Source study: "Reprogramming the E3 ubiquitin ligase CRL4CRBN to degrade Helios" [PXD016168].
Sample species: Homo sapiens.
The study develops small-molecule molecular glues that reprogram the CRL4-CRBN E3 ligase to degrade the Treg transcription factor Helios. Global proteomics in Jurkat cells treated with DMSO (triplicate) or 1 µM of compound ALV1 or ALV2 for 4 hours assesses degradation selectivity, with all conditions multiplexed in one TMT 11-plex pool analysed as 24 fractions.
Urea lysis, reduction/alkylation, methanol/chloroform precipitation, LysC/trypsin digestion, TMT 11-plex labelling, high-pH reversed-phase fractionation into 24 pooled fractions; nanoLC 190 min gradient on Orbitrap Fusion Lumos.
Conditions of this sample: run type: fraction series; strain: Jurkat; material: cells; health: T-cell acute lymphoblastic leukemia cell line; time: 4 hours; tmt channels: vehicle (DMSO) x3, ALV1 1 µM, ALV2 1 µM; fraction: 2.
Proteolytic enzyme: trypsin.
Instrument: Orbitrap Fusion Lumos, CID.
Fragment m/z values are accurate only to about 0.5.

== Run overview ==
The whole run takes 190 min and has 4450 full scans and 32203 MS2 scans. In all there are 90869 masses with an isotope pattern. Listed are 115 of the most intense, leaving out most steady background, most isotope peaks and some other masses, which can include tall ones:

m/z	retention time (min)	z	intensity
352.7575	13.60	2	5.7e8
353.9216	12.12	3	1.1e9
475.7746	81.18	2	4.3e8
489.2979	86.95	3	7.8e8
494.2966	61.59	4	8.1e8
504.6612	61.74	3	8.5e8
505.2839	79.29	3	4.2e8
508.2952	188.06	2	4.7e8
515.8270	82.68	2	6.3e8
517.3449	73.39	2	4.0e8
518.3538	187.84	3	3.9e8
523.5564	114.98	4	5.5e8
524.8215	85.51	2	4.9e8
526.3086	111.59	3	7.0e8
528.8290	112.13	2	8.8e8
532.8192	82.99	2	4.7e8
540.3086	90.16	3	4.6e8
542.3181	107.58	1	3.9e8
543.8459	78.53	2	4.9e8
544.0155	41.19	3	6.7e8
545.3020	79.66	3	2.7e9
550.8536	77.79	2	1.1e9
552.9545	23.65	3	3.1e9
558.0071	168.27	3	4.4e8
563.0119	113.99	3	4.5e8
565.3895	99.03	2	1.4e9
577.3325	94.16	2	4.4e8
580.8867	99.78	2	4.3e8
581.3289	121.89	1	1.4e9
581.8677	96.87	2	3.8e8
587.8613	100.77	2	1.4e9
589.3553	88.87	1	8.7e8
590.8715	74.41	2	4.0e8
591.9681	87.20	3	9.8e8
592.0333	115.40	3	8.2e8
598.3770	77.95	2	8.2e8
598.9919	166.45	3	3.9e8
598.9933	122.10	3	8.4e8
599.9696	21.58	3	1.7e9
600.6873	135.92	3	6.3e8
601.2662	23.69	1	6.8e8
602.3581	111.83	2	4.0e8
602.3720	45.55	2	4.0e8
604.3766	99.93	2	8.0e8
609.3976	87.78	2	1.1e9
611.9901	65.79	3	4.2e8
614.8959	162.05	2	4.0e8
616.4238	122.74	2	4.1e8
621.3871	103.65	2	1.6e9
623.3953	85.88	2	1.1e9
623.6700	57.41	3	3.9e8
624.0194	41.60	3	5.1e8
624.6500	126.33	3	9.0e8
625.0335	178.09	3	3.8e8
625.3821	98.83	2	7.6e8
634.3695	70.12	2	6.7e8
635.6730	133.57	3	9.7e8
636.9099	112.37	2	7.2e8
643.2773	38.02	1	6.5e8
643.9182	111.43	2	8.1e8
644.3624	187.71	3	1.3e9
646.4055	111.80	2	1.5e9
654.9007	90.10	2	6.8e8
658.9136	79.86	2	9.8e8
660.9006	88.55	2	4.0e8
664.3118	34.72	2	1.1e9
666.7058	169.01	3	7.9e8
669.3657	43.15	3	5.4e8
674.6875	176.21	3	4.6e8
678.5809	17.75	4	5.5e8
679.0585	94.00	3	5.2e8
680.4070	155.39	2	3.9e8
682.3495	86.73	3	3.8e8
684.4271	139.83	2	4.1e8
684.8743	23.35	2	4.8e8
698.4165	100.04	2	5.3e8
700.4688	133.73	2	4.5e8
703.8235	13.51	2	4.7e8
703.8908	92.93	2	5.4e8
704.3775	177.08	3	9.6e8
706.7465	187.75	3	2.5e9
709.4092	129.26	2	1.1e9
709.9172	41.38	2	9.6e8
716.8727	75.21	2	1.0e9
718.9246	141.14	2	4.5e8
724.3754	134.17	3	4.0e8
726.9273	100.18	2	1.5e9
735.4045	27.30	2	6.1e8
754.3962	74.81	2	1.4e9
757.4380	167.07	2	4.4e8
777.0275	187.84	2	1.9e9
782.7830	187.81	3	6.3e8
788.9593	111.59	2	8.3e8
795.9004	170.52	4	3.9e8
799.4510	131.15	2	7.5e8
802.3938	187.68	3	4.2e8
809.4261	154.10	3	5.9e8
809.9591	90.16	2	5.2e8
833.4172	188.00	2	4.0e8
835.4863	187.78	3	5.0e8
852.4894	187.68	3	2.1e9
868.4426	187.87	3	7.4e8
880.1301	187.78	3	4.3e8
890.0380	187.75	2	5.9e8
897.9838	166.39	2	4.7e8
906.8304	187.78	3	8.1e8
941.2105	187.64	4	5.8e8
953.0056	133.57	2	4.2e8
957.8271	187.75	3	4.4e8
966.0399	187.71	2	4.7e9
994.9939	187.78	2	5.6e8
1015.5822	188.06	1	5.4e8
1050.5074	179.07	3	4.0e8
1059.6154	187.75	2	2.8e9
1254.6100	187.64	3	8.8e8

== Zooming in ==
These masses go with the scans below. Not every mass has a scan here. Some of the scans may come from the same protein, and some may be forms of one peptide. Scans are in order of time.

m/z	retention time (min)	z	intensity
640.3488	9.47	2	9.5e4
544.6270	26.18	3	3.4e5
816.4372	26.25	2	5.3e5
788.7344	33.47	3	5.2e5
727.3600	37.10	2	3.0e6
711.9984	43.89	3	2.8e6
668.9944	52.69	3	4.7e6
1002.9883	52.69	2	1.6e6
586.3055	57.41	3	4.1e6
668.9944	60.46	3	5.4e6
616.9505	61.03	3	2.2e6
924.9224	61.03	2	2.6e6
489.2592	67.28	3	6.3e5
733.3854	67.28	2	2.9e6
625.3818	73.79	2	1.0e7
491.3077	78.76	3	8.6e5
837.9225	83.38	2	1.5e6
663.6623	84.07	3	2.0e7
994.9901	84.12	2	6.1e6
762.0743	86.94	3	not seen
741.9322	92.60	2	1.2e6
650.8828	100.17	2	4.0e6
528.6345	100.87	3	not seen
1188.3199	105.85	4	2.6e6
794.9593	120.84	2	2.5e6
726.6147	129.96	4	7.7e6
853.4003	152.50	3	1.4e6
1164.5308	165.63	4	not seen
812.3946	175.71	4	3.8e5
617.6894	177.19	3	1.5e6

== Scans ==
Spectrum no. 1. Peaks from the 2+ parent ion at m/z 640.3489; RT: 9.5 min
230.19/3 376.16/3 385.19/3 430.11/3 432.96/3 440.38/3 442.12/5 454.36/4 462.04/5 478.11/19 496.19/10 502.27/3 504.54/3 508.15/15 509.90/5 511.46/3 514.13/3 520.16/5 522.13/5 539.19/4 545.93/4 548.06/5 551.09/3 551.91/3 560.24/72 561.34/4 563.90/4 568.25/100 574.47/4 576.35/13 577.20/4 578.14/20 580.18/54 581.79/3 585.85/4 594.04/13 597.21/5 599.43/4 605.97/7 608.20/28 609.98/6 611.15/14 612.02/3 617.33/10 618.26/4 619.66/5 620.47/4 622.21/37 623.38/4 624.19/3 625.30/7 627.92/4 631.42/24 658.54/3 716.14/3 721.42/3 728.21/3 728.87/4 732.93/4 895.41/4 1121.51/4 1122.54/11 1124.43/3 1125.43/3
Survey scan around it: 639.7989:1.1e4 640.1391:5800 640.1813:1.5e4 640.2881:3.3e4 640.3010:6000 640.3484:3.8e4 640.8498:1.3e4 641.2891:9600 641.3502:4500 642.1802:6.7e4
Fragment assignments: nothing assigned
First choice: no peptide assigned

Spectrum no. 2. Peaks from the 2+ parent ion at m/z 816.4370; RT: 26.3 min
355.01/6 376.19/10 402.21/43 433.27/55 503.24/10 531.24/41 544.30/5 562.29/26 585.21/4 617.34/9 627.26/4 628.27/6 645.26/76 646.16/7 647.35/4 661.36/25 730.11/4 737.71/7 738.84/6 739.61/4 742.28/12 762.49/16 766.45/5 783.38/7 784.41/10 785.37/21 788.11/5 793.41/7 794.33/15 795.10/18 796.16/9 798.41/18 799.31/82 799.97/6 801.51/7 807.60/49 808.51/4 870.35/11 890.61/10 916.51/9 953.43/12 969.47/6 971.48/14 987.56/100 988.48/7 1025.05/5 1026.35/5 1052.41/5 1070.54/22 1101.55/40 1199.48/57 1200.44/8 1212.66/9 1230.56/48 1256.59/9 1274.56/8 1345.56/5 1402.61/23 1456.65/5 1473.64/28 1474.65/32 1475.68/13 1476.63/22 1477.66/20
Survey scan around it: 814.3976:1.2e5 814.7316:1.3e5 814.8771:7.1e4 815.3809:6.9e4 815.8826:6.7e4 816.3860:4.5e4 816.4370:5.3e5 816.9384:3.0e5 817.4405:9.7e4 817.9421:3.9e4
Fragment assignments:
- y1, 376.19
- y2, 433.27
- y3, 562.29
- y4, 661.36
- y5, 762.49
- y7, 890.61
- y8, 987.56
- y9, 1101.55
- y10, 1230.56
- y11, 1345.56
- b2, 402.21
- b3, 531.24
- b4, 645.26
- b5, 742.28
- b7, 870.35
- b8, 971.48
- b9, 1070.54
- b10, 1199.48
- b11, 1256.59
- y3-H2O, 544.30
- y6-H2O, 801.51
- y8-H2O, 969.47
- y10-H2O, 1212.66
- b4-H2O, 627.26
- b4-NH3, 628.27
- b8-H2O, 953.43
- b9-H2O, 1052.41
- a3, 503.24
- a4, 617.34
- a6, 785.37
- precursor-H2O++, 807.60
- b4 13C, 646.16
- y8 13C, 988.48
- b10 13C, 1200.44
First choice: (tmt)-GDENPAGTVEGK(tmt)
Assignment confidence: firm, 99%
Source protein: C-type lectin domain family 11 member A (CLEC11A, Q9Y240)

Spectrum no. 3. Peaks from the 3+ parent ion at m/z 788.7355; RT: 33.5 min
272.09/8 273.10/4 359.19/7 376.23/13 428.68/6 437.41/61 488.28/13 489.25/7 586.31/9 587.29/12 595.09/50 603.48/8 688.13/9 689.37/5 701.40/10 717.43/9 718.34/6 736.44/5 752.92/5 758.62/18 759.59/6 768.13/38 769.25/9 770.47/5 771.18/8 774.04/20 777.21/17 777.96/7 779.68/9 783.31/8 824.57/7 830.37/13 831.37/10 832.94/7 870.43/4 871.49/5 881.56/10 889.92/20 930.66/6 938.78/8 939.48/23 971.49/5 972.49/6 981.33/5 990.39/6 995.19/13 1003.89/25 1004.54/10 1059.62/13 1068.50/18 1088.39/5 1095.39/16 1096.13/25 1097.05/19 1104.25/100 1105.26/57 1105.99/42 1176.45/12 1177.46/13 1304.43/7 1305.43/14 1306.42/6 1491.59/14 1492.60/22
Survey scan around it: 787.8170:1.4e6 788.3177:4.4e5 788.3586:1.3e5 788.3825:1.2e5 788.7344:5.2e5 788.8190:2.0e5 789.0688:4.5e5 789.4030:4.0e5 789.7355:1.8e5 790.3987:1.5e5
Fragment assignments:
- y1, 376.23
- y3, 603.48
- y4, 717.43
- y5++, 437.41
- y8++, 595.09
- y10++, 688.13
- y11++, 768.13
- y13++, 889.92
- y15++, 1003.89
- b2, 488.28
- b3, 587.29
- b4, 701.40
- b5, 830.37
- b6, 990.39
- b8, 1176.45
- b11, 1491.59
- b12++, 824.57
- b13++, 881.56
- y6-NH3, 971.49
- b6-H2O, 972.49
- b14++ or y14++, 938.78
- y4 13C, 718.34
First choice: (tmt)-EEVNEC(cam)GESIDRNNLK(tmt)
Assignment confidence: firm, 99%
Source protein: Pleckstrin homology domain-containing family A member 1 (PLEKHA1, Q9HB21)

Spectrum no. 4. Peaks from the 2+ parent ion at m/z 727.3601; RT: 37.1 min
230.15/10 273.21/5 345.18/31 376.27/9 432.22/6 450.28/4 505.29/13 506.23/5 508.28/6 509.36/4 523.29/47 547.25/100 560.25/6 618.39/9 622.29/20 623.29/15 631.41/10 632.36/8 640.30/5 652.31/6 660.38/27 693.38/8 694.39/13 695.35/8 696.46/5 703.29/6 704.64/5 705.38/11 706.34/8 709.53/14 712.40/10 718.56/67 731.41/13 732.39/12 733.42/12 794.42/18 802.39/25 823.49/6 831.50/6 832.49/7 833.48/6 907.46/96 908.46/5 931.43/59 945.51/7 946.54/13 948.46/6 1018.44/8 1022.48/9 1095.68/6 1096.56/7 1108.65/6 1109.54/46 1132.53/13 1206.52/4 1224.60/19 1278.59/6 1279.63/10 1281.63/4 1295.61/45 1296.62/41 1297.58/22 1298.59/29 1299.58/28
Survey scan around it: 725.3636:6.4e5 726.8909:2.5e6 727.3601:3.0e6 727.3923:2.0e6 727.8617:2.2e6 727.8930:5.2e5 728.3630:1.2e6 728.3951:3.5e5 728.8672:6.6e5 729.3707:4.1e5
Fragment assignments:
- y4, 523.29
- y5, 652.31
- y7, 794.42
- y8, 907.46
- y9, 1022.48
- y10, 1109.54
- b1, 345.18
- b2, 432.22
- b3, 547.25
- b4, 660.38
- b5, 731.41
- b6, 802.39
- b7, 931.43
- b8, 1018.44
- b9, 1132.53
- b10, 1279.63
- y4-H2O, 505.29
- y6-H2O, 705.38
- a5, 703.29
- precursor-H2O++, 718.56
- y8 13C, 908.46
First choice: (tmt)-DSDLAAESNFR
Assignment confidence: firm, 99%
Source protein: Homeobox protein Hox-B7 (HOXB7, P09629)

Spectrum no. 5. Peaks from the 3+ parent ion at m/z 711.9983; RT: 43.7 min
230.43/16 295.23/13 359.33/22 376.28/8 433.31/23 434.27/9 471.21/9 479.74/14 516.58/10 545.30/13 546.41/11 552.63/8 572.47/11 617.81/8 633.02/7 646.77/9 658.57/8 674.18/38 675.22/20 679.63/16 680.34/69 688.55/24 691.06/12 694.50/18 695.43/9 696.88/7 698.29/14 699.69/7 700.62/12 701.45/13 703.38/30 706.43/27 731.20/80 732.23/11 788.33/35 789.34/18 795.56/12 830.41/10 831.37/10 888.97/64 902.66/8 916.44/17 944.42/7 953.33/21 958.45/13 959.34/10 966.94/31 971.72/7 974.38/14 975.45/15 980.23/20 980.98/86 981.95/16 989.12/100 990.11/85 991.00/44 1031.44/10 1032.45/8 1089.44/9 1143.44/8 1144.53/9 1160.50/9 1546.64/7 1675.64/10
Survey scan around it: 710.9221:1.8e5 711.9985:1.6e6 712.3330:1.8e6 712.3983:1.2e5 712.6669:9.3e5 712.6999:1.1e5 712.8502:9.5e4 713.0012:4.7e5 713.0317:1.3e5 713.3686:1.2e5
Fragment assignments:
- y4++, 295.23
- y7, 975.45
- y9++, 552.63
- y10, 1160.50
- y14++, 795.56
- b1, 359.33
- b2, 545.30
- b5, 788.33
- b6, 974.38
- b7, 1031.44
- b15++, 980.23
- y6-NH3, 830.41
- y7-NH3, 958.45
- y10-NH3, 1143.44
- b11-H2O++, 699.69
- a4, 703.38
- b3 or y11++, 674.18
- b4 or y13++, 731.20
- b5 13C, 789.34
- y7-NH3 13C, 959.34
- b7 13C, 1032.45
First choice: (tmt)-EWEGGWGGAQEEERER
Assignment confidence: firm, 99%
Source protein: C-type lectin domain family 11 member A (CLEC11A, Q9Y240)

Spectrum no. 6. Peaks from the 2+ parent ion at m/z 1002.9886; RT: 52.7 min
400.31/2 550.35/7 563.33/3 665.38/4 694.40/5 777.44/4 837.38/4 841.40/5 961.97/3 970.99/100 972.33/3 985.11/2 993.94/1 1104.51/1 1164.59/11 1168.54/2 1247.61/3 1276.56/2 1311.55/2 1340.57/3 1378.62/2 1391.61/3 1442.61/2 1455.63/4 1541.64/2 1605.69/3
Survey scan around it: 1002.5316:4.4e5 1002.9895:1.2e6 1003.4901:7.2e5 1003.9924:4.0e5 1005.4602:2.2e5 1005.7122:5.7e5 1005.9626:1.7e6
Fragment assignments:
- y3, 550.35
- y4, 665.38
- y6, 837.38
- y9, 1164.59
- y10, 1311.55
- y11, 1442.61
- y12, 1605.69
- b2, 400.31
- b3, 563.33
- b4, 694.40
- b5, 841.40
- b8, 1168.54
- b10, 1340.57
- b11, 1455.63
First choice: (tmt)-AVYMM(ox)PTEGDDSSK(tmt)
Assignment confidence: firm, 98%
Source protein: Ubiquitin carboxyl-terminal hydrolase 7 (USP7, Q93009)

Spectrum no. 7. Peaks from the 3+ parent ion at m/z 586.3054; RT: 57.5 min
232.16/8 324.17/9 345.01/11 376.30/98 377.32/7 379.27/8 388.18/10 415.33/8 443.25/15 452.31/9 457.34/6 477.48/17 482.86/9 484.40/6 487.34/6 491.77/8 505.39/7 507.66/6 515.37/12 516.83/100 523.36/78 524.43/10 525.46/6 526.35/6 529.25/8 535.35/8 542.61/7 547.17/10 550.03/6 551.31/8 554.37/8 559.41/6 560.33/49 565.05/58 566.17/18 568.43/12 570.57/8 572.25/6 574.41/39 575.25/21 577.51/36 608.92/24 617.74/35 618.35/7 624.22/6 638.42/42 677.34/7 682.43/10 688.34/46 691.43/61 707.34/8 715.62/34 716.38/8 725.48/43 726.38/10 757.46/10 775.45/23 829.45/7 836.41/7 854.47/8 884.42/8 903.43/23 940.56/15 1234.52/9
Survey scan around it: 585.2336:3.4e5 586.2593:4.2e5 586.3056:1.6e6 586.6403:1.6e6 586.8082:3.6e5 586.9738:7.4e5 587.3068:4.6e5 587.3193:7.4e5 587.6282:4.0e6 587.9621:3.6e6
Fragment assignments:
- y1, 376.30
- y2, 523.36
- y3, 638.42
- y4, 725.48
- y5, 854.47
- y6++, 491.77
- y7++, 535.35
- b4, 688.34
- b5, 775.45
- b5++, 388.18
- b6, 903.43
- b6++, 452.31
- b7++, 516.83
- b8++, 560.33
- b9, 1234.52
- b9++, 617.74
- b10++, 691.43
- y2-H2O, 505.39
- y5-H2O, 836.41
- y6-H2O++, 482.86
- b5-H2O, 757.46
- b5-H2O++, 379.27
- b6-H2O++, 443.25
- b8-H2O++, 551.31
- b9-H2O++, 608.92
- b10-H2O++, 682.43
- y10++ or y4-H2O, 707.34
- y1 13C, 377.32
- y2 13C, 524.43
- y4 13C, 726.38
First choice: (tmt)-DTELSQESDFK(tmt)
Assignment confidence: firm, 99%
Source protein: A-kinase anchor protein 5 (AKAP5, P24588)

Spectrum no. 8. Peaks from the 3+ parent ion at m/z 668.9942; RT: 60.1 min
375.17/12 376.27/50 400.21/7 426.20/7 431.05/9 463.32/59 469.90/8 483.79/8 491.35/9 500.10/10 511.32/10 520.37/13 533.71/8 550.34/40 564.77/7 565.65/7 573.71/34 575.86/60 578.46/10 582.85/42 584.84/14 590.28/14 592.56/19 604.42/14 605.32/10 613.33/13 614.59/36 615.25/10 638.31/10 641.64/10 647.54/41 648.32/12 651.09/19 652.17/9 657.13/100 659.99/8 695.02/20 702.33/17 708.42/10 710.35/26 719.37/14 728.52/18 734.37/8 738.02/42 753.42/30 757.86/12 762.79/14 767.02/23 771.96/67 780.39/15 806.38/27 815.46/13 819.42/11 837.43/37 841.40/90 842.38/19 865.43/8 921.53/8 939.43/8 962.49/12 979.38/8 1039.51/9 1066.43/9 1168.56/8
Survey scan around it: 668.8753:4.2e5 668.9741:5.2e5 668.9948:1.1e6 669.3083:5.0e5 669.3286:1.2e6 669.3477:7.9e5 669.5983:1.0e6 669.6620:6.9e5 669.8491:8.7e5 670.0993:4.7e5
The same neutral mass as scan 6, at another charge, but 7 min later. A modification may sit on another residue here, which would move the fragments between the two sites. Recurring here: scan 6's b2, b5, b8, y3 and y6.
Fragment assignments:
- y1, 376.27
- y2, 463.32
- y3, 550.34
- y5, 780.39
- y6, 837.43
- y7++, 483.79
- y9++, 582.85
- b2, 400.21
- b4, 710.35
- b5, 841.40
- b7, 1039.51
- b7++, 520.37
- b8, 1168.56
- b8++, 584.84
- b9++, 613.33
- b11++, 728.52
- b12++, 771.96
- b13++, 815.46
- y6-H2O, 819.42
- b6-NH3, 921.53
- b7-H2O++, 511.32
- b8-H2O++, 575.86
- b9-H2O++, 604.42
- b11-H2O++, 719.37
- b12-H2O++, 762.79
- b13-H2O++, 806.38
- b5 13C, 842.38
First choice: (tmt)-AVYM(ox)MPTEGDDSSK(tmt)
Assignment confidence: good, 95%
Source protein: Ubiquitin carboxyl-terminal hydrolase 7 (USP7, Q93009)

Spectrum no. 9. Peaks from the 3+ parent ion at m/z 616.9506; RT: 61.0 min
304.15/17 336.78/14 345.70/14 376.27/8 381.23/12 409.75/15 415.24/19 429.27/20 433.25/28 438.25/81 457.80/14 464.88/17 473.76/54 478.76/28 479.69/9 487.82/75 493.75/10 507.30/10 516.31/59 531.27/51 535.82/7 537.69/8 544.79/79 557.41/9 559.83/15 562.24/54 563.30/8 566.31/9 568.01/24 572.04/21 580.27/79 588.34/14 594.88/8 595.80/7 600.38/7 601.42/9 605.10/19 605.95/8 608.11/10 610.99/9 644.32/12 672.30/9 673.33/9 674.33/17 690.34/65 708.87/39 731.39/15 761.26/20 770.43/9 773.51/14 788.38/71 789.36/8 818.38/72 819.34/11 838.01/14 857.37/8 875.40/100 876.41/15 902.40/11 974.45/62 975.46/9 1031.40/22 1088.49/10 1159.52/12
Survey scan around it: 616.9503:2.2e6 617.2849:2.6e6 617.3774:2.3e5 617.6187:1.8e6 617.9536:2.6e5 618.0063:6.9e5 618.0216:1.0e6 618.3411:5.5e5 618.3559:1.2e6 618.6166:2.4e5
Relative to scan 5, this peptide measures about 285.14 Da lighter. Recurring here: that scan's b5, b6 and b7. Moved by the same mass, divided by the ion's charge: scan 5's b15++ to 838.01 (b13++ here), y7 to 690.34 (y5 here), y9++ to 409.75 (y7++ here), y10 to 875.40 (y8 here).
Fragment assignments:
- y2, 304.15
- y3, 433.25
- y4, 562.24
- y5, 690.34
- y5++, 345.70
- y6, 761.26
- y6++, 381.23
- y7, 818.38
- y7++, 409.75
- y8, 875.40
- y8++, 438.25
- y9++, 531.27
- y10++, 559.83
- y11++, 588.34
- b3, 674.33
- b4, 731.39
- b5, 788.38
- b6, 974.45
- b7, 1031.40
- b7++, 516.31
- b8, 1088.49
- b8++, 544.79
- b9, 1159.52
- b9++, 580.27
- b11++, 708.87
- b12++, 773.51
- b13++, 838.01
- y3-H2O, 415.24
- y5-H2O, 672.30
- y8-H2O, 857.37
- b5-H2O, 770.43
- b7-H2O++, 507.30
- b8-H2O++, 535.82
- precursor-H2O+++, 610.99
- y4 13C, 563.30
- b5 13C, 789.36
- y7 13C, 819.34
- y8 13C, 876.41
- b6 13C, 975.46
First choice: (tmt)-EWEGGWGGAQEEER
Assignment confidence: firm, 99%
Source protein: C-type lectin domain family 11 member A (CLEC11A, Q9Y240)

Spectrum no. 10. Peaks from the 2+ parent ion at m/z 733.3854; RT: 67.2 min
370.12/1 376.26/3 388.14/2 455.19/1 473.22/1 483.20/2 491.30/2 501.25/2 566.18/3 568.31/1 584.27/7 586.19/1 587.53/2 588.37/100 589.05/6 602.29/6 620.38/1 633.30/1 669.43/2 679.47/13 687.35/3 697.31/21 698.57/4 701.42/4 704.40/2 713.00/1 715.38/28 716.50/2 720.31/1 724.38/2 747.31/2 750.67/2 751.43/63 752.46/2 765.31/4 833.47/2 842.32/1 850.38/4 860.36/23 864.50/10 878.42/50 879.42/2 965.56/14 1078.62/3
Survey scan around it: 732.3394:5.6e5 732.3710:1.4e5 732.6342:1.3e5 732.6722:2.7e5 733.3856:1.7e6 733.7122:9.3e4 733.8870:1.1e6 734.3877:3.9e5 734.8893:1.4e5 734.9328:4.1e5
Fragment assignments:
- y1, 376.26
- y2, 491.30
- y3, 588.37
- y4, 751.43
- y5, 864.50
- y6, 965.56
- y7, 1078.62
- b4, 501.25
- b5, 602.29
- b6, 715.38
- b7, 878.42
- b5-H2O, 584.27
- b6-H2O, 697.31
- b7-H2O, 860.36
- a6, 687.35
- a7, 850.38
- precursor-H2O++, 724.38
- b6 13C, 716.50
- y4 13C, 752.46
- b7 13C, 879.42
First choice: EEEITLYPDK(tmt)
Assignment confidence: firm, 99%
Source protein: Ubiquitin carboxyl-terminal hydrolase 7 (USP7, Q93009)

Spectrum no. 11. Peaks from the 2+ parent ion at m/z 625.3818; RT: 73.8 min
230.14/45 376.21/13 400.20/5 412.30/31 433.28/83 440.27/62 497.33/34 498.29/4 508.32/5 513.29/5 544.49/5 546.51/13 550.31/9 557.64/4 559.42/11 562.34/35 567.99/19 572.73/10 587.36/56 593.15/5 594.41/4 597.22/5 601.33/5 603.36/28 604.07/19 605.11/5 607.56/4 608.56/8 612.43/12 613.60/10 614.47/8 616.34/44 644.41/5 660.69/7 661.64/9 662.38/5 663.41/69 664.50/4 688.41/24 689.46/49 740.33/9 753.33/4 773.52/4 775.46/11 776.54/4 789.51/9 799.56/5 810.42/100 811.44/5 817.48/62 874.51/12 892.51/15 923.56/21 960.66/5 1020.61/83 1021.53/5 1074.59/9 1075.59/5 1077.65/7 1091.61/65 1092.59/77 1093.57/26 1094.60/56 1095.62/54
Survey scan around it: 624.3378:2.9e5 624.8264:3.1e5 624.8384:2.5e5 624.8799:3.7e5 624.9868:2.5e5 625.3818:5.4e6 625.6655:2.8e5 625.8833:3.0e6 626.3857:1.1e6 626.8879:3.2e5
Fragment assignments:
- y1, 376.21
- y2, 433.28
- y3, 562.34
- y4, 663.41
- y5, 810.42
- y6, 923.56
- b2, 440.27
- b3, 587.36
- b4, 688.41
- b5, 817.48
- b6, 874.51
- b5-H2O, 799.56
- a2, 412.30
- a3, 559.42
- precursor-H2O++, 616.34
- y4 13C, 664.50
- y5 13C, 811.44
First choice: (tmt)-PIFTEGK(tmt)
Assignment confidence: firm, 99%
Source protein: Pyruvate dehydrogenase phosphatase regulatory subunit, mitochondrial (PDPR, Q8NCN5)

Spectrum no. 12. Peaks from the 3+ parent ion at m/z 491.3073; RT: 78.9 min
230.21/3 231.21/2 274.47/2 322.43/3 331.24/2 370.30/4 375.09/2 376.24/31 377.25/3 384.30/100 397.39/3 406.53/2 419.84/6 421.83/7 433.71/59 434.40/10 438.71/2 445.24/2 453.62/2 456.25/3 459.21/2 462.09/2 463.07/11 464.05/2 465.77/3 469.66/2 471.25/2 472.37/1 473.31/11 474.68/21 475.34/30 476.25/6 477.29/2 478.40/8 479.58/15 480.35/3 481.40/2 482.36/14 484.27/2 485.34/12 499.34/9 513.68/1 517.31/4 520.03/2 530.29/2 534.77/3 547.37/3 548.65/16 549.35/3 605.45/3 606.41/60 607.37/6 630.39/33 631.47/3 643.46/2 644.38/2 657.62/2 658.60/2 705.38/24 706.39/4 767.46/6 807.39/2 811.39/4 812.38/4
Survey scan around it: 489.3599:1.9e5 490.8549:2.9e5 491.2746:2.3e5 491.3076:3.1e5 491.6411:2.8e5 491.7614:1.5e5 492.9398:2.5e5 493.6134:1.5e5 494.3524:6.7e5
Fragment assignments:
- y1, 376.24
- y2, 475.34
- y3, 606.41
- y4, 705.38
- y5++, 421.83
- y6++, 478.40
- b1, 331.24
- b3, 517.31
- b4, 630.39
- b5, 767.46
- b5++, 384.30
- b6++, 433.71
- b8++, 548.65
- b3-H2O or b7++, 499.34
- precursor-H2O+++, 485.34
- y1 13C, 377.25
- y2 13C, 476.25
- y3 13C, 607.37
- b4 13C, 631.47
- y4 13C, 706.39
First choice: (tmt)-TSVLHVMVK(tmt)
Assignment confidence: good, 95%
Source protein: Pyruvate dehydrogenase phosphatase regulatory subunit, mitochondrial (PDPR, Q8NCN5)

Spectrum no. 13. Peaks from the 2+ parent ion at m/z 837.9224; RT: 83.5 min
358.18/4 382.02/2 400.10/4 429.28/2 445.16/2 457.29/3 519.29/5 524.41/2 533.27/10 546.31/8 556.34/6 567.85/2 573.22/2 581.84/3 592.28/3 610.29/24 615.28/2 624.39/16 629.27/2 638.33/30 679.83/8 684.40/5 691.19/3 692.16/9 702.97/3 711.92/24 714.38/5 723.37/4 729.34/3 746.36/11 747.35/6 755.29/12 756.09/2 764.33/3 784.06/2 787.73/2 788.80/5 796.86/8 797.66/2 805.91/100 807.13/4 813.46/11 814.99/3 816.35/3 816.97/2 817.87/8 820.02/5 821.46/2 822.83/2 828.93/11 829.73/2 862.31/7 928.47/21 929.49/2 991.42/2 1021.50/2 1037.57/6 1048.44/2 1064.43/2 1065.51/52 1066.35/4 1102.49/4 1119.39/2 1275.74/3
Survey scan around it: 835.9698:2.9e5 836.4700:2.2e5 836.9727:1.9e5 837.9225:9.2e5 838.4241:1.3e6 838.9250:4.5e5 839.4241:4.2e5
Fragment assignments:
- y3, 400.10
- y5, 610.29
- y7, 862.31
- b2, 457.29
- b3, 556.34
- b4, 684.40
- b5, 813.46
- b6, 928.47
- b7, 1065.51
- b7++, 533.27
- b9, 1275.74
- b9++, 638.33
- b10++, 711.92
- b11++, 755.29
- y5-H2O, 592.28
- y6-H2O, 729.34
- y9-NH3, 1102.49
- b7-NH3, 1048.44
- b11-H2O++, 746.36
- a2, 429.28
- a7, 1037.57
- precursor-H2O++, 828.93
- b6 13C, 929.49
- b7 13C, 1066.35
First choice: (tmt)-NIVQEDHPIM(ox)SF
Assignment confidence: firm, 99%
Source protein: WD repeat-containing protein 26 (WDR26, Q9H7D7)

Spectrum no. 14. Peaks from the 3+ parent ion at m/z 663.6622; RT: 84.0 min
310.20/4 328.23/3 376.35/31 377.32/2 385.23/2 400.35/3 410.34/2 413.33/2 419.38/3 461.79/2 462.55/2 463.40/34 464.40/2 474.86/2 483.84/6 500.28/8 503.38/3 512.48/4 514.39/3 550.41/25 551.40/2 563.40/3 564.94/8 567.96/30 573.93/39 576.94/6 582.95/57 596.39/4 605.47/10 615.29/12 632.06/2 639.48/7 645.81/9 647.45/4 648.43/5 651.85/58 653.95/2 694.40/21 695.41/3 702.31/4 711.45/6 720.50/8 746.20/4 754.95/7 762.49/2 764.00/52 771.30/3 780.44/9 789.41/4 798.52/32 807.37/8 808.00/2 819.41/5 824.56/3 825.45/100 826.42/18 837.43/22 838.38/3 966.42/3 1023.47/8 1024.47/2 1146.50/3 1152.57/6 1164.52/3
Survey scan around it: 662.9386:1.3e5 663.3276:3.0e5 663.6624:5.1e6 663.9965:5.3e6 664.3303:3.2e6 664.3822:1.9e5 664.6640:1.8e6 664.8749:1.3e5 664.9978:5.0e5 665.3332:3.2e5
Relative to scan 8, the neutral mass is about 16.00 Da lighter. Shared peaks include scan 8's b2, y1, y2, y3, y5, y6, y7++ and y9++. Shifted by that mass, divided by the ion's charge: scan 8's b4 to 694.40, b5 to 825.45, b7 to 1023.47, b7++ to 512.48, b8 to 1152.57.
Fragment assignments:
- y1, 376.35
- y2, 463.40
- y3, 550.41
- y5, 780.44
- y6, 837.43
- y7, 966.42
- y7++, 483.84
- y9, 1164.52
- y9++, 582.95
- b2, 400.35
- b3, 563.40
- b4, 694.40
- b5, 825.45
- b7, 1023.47
- b7++, 512.48
- b8, 1152.57
- b8++, 576.94
- b9++, 605.47
- b11++, 720.50
- b12++, 764.00
- y4-H2O, 647.45
- y6-H2O, 819.41
- y9-H2O++, 573.93
- b8-H2O++, 567.96
- b13-H2O++, 798.52
- b13++ or b5-H2O, 807.37
- y1 13C, 377.32
- y2 13C, 464.40
- y3 13C, 551.40
- b4 13C, 695.41
- b5 13C, 826.42
- y6 13C, 838.38
- b7 13C, 1024.47
First choice: (tmt)-AVYMMPTEGDDSSK(tmt)
Assignment confidence: firm, 99%
Source protein: Ubiquitin carboxyl-terminal hydrolase 7 (USP7, Q93009)

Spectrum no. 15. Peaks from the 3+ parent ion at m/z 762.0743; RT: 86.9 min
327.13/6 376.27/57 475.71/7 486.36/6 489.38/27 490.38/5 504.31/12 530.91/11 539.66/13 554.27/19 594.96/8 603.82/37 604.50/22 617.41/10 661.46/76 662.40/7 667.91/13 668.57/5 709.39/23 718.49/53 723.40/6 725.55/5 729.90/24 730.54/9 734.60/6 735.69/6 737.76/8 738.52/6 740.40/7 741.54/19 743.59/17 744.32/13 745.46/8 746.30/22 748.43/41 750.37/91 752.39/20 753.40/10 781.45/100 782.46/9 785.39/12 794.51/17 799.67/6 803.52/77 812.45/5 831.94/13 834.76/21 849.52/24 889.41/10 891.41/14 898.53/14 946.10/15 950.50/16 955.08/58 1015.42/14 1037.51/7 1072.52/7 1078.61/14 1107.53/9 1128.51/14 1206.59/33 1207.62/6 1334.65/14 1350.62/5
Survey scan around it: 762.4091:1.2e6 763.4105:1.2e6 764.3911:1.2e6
Fragment assignments:
- y1, 376.27
- y2, 489.38
- y4, 661.46
- y5, 748.43
- y6, 849.52
- y7, 950.50
- y7++, 475.71
- y8, 1078.61
- y8++, 539.66
- y12++, 752.39
- b5, 781.45
- b8, 1107.53
- b8++, 554.27
- b9, 1206.59
- b9++, 603.82
- b10, 1334.65
- b10++, 667.91
- b11++, 718.49
- b13++, 812.45
- b15++, 898.53
- b16++, 955.08
- y8-H2O++, 530.91
- y12-H2O++, 743.59
- b9-H2O++, 594.96
- b11-H2O++, 709.39
- b13-H2O++, 803.52
- b14-H2O++, 831.94
- b15-H2O++, 889.41
- b16-H2O++, 946.10
- y2 13C, 490.38
- y4 13C, 662.40
- b5 13C, 782.46
- b9 13C, 1207.62
First choice: (tmt)-YSSTLPNDVQTTSGDLK(tmt)
Assignment confidence: firm, 99%
Source protein: Mitochondrial nucleoid-associated protein 1 (MTNAP1, Q9BSJ5)

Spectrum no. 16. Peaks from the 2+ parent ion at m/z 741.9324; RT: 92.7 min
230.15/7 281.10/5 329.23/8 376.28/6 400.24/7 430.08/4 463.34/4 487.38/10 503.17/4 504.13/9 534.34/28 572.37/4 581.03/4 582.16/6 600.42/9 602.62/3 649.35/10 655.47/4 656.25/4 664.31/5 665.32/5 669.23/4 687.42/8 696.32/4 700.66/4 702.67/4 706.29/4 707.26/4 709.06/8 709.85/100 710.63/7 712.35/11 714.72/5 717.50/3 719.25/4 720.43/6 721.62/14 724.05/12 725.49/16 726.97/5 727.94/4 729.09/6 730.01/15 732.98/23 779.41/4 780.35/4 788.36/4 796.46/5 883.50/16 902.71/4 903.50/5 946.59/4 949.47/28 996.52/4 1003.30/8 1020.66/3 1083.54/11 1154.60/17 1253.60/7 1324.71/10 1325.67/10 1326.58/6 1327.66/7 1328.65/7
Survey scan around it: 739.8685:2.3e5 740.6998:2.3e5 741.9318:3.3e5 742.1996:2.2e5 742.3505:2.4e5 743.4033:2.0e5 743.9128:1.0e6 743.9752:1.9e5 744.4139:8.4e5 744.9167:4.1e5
Fragment assignments:
- y1, 376.28
- y2, 463.34
- y3, 534.34
- y4, 649.35
- y5, 796.46
- y6, 883.50
- y7, 996.52
- y8, 1083.54
- y9, 1154.60
- b1, 329.23
- b2, 400.24
- b3, 487.38
- b4, 600.42
- b5, 687.42
- b7, 949.47
- b8, 1020.66
- y5-NH3, 779.41
- a4, 572.37
- precursor-H2O++, 732.98
First choice: (tmt)-VASISFDASK(tmt)
Assignment confidence: firm, 99%
Source protein: Transmembrane protein 131 (TMEM131, Q92545)

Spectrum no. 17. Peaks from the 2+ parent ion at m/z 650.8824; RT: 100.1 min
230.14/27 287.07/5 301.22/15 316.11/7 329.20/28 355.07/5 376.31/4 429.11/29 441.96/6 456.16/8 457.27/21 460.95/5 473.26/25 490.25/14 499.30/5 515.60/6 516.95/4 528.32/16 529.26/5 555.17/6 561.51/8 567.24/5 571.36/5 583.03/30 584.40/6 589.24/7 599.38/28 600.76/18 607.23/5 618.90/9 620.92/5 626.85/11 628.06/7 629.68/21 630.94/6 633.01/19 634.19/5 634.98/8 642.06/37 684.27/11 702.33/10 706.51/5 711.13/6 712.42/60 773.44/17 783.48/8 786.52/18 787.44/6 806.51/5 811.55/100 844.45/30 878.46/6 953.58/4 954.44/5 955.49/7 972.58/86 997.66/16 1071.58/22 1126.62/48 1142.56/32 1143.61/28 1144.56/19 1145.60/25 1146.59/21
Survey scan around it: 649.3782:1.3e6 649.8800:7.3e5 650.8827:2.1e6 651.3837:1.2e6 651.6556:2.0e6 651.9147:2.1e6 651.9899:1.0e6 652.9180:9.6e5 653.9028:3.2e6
Fragment assignments:
- y3, 490.25
- y4, 589.24
- y5, 702.33
- y6, 773.44
- y7, 844.45
- y8, 972.58
- b1, 329.20
- b2, 457.27
- b3, 528.32
- b4, 599.38
- b5, 712.42
- b6, 811.55
- b7, 997.66
- b8, 1126.62
- y2-NH3, 287.07
- y3-NH3, 473.26
- y8-H2O, 954.44
- y8-NH3, 955.49
- a1, 301.22
- a6, 783.48
- precursor-H2O++, 642.06
- b3 13C, 529.26
First choice: (tmt)-VQAALVWER
Assignment confidence: firm, 99%
Source protein: Reticulophagy regulator 3 (RETREG3, Q86VR2)

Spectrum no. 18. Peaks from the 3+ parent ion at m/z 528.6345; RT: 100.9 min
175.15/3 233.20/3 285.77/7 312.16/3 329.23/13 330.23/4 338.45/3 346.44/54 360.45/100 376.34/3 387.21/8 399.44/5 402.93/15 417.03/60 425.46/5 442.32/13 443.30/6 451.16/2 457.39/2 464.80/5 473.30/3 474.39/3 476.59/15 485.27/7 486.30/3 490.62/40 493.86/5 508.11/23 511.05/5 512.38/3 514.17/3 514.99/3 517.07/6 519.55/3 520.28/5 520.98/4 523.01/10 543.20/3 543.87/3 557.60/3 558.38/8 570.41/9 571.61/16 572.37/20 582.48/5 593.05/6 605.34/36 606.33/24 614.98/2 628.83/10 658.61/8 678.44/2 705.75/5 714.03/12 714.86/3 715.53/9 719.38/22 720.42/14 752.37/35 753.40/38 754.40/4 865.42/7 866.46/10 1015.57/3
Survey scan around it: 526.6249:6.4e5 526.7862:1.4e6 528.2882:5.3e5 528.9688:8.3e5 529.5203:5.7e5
Fragment assignments: nothing assigned
First choice: unidentified

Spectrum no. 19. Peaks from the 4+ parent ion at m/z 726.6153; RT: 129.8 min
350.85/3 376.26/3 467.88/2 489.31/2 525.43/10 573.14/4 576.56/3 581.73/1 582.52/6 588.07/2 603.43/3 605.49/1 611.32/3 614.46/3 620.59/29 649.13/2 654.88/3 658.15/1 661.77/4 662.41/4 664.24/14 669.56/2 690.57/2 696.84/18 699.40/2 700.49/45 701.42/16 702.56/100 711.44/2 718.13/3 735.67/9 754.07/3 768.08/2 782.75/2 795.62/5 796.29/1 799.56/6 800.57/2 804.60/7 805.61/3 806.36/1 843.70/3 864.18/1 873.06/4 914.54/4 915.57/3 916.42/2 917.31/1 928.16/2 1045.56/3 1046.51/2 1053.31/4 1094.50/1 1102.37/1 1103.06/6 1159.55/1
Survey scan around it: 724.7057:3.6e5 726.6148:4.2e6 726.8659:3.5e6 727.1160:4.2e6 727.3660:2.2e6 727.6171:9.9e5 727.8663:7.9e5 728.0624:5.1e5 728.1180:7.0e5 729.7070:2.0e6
Fragment assignments: nothing assigned
First choice: not identified

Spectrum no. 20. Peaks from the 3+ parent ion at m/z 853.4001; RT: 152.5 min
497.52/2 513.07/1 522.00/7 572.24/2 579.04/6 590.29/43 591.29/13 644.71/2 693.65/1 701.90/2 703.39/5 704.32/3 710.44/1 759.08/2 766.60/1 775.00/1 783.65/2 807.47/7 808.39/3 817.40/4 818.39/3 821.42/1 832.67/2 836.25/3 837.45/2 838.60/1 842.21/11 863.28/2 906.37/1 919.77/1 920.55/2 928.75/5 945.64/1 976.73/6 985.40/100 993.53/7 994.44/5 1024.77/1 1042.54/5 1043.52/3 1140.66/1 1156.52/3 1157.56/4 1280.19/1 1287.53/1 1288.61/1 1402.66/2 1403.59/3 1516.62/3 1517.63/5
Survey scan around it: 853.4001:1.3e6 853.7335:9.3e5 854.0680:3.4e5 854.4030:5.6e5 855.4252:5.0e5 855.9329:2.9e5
Fragment assignments:
- y6, 590.29
- y7, 703.39
- y8, 817.40
- y10, 1042.54
- y10++, 522.00
- b6, 993.53
- b10, 1516.62
- b14++, 985.40
- y6 13C, 591.29
- y7 13C, 704.32
- b6 13C, 994.44
- y10 13C, 1043.52
First choice: (tmt)-EDSFVWYMDNPQNLPSGSSR
Assignment confidence: firm, 99%
Source protein: Pleckstrin homology domain-containing family A member 1 (PLEKHA1, Q9HB21)

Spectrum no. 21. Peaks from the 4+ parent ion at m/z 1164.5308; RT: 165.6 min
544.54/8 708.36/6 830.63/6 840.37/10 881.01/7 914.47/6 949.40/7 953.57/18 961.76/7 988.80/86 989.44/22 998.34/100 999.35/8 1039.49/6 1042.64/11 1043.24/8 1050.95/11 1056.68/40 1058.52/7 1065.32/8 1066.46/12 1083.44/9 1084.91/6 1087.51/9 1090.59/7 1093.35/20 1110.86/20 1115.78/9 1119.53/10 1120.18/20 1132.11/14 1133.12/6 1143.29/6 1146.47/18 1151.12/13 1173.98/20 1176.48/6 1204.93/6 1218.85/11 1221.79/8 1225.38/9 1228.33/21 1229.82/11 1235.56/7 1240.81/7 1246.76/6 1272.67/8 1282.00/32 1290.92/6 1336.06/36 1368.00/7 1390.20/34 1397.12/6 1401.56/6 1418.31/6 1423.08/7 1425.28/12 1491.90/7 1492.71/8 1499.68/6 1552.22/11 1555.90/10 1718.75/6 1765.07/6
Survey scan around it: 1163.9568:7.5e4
Fragment assignments: nothing assigned
First choice: unidentified

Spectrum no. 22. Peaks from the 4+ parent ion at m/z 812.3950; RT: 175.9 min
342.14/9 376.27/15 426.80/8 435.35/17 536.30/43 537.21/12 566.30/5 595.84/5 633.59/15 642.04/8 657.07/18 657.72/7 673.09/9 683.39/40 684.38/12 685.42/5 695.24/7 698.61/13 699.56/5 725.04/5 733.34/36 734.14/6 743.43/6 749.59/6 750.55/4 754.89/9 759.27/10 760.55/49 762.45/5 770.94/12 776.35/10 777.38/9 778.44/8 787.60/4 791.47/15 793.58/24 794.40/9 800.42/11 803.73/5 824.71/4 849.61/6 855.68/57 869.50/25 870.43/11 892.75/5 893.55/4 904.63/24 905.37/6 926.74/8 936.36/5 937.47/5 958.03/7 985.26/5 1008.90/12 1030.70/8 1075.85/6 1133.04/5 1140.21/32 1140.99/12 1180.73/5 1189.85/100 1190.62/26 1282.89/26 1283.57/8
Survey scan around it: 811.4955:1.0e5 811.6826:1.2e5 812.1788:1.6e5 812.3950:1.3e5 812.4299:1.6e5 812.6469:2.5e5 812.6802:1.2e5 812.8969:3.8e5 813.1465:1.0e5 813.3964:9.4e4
Fragment assignments:
- y1, 376.27
- y2, 536.30
- y3, 683.39
- y3++, 342.14
- y4, 869.50
- y4++, 435.35
- y12++, 926.74
- b4, 762.45
- b16++, 1140.21
- b17++, 1189.85
- b18++, 1282.89
- b17-H2O++, 1180.73
- y14+++ or b9++, 698.61
- b10++ or y9++, 754.89
- y2 13C, 537.21
- y3 13C, 684.38
- y4 13C, 870.43
First choice: (tmt)-QFPC(cam)YTQQILTEHC(cam)NEVWFC(cam)K(tmt)
Assignment confidence: firm, 99%
Source protein: WD repeat-containing protein 26 (WDR26, Q9H7D7)

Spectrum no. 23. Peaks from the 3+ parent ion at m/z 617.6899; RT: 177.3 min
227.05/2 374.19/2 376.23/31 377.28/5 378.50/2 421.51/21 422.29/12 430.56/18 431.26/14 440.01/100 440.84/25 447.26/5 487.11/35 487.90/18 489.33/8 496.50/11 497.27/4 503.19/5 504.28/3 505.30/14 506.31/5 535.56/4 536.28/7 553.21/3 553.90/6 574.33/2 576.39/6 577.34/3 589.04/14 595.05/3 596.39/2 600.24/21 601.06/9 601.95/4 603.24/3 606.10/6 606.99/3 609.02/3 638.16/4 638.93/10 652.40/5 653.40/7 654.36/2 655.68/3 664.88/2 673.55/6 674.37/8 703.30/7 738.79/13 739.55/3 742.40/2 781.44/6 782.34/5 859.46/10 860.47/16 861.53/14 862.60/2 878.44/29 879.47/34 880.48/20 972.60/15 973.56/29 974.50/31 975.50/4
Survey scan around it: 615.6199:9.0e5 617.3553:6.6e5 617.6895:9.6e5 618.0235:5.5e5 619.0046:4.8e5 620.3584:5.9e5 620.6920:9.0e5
Fragment assignments:
- y1, 376.23
- y2, 505.30
- y3, 652.40
- y4, 781.44
- y5, 878.44
- y5++, 440.01
- y6++, 496.50
- y8++, 596.39
- b2, 489.33
- b6, 859.46
- b6++, 430.56
- b7, 972.60
- b7++, 487.11
- b9++, 600.24
- y5-H2O, 860.47
- y6-H2O, 973.56
- y6-NH3, 974.50
- b5-H2O, 742.40
- b6-H2O++, 421.51
- a3, 574.33
- y1 13C, 377.28
- y2 13C, 506.31
- y6-NH3 13C, 975.50
First choice: (tmt)-MQLGTVLPEFEK(tmt) at M+1
Assignment confidence: good, 90%
Source protein: Solute carrier family 25 member 16 (SLC25A16, P16260)

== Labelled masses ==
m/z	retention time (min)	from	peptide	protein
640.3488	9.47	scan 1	unknown	-
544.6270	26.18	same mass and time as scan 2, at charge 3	(tmt)-GDENPAGTVEGK(tmt)	CLEC11A
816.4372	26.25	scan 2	(tmt)-GDENPAGTVEGK(tmt)	CLEC11A
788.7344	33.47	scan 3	(tmt)-EEVNEC(cam)GESIDRNNLK(tmt)	PLEKHA1
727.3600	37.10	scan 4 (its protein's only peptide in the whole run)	(tmt)-DSDLAAESNFR	HOXB7 (rests on one peptide)
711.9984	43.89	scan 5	(tmt)-EWEGGWGGAQEEERER	CLEC11A
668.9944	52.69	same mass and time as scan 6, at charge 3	(tmt)-AVYMM(ox)PTEGDDSSK(tmt)	USP7
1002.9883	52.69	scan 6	(tmt)-AVYMM(ox)PTEGDDSSK(tmt)	USP7
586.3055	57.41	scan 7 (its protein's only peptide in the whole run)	(tmt)-DTELSQESDFK(tmt)	AKAP5 (rests on one peptide)
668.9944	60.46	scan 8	(tmt)-AVYM(ox)MPTEGDDSSK(tmt)	USP7
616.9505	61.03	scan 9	(tmt)-EWEGGWGGAQEEER	CLEC11A
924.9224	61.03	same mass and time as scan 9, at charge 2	(tmt)-EWEGGWGGAQEEER	CLEC11A
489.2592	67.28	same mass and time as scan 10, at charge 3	EEEITLYPDK(tmt)	USP7
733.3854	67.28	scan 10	EEEITLYPDK(tmt)	USP7
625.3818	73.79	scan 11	(tmt)-PIFTEGK(tmt)	PDPR
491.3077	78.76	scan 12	(tmt)-TSVLHVMVK(tmt)	PDPR
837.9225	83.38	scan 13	(tmt)-NIVQEDHPIM(ox)SF	WDR26
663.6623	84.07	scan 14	(tmt)-AVYMMPTEGDDSSK(tmt)	USP7
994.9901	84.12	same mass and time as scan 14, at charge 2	(tmt)-AVYMMPTEGDDSSK(tmt)	USP7
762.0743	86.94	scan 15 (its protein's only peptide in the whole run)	(tmt)-YSSTLPNDVQTTSGDLK(tmt)	MTNAP1 (rests on one peptide)
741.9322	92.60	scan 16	(tmt)-VASISFDASK(tmt)	TMEM131
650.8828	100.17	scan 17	(tmt)-VQAALVWER	RETREG3
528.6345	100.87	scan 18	unknown	-
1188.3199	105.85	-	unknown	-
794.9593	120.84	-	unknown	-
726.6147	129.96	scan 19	unknown	-
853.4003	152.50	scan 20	(tmt)-EDSFVWYMDNPQNLPSGSSR	PLEKHA1
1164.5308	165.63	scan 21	unknown	-
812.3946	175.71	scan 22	(tmt)-QFPC(cam)YTQQILTEHC(cam)NEVWFC(cam)K(tmt)	WDR26
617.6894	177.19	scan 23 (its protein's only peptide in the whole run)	(tmt)-MQLGTVLPEFEK(tmt) at M+1	SLC25A16 (rests on one peptide)

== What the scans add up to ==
- Scans 2, 5 and 9: 3 peptides of C-type lectin domain family 11 member A (CLEC11A, Q9Y240). These scans cover residues 28-43 and 62-73 of its 323 residues.
- Scans 3 and 20: 2 peptides of Pleckstrin homology domain-containing family A member 1 (PLEKHA1, Q9HB21). These scans cover residues 36-55 and 158-173 of its 404 residues.
- Scans 6, 8, 10 and 14: 2 peptides of Ubiquitin carboxyl-terminal hydrolase 7 (USP7, Q93009). These scans cover residues 241-254 and 905-914 of its 1102 residues.
- Scans 11 and 12: 2 peptides of Pyruvate dehydrogenase phosphatase regulatory subunit, mitochondrial (PDPR, Q8NCN5). These scans cover residues 210-218 and 311-317 of its 879 residues.
- Scans 13 and 22: 2 peptides of WD repeat-containing protein 26 (WDR26, Q9H7D7). These scans cover residues 342-362 and 521-532 of its 661 residues.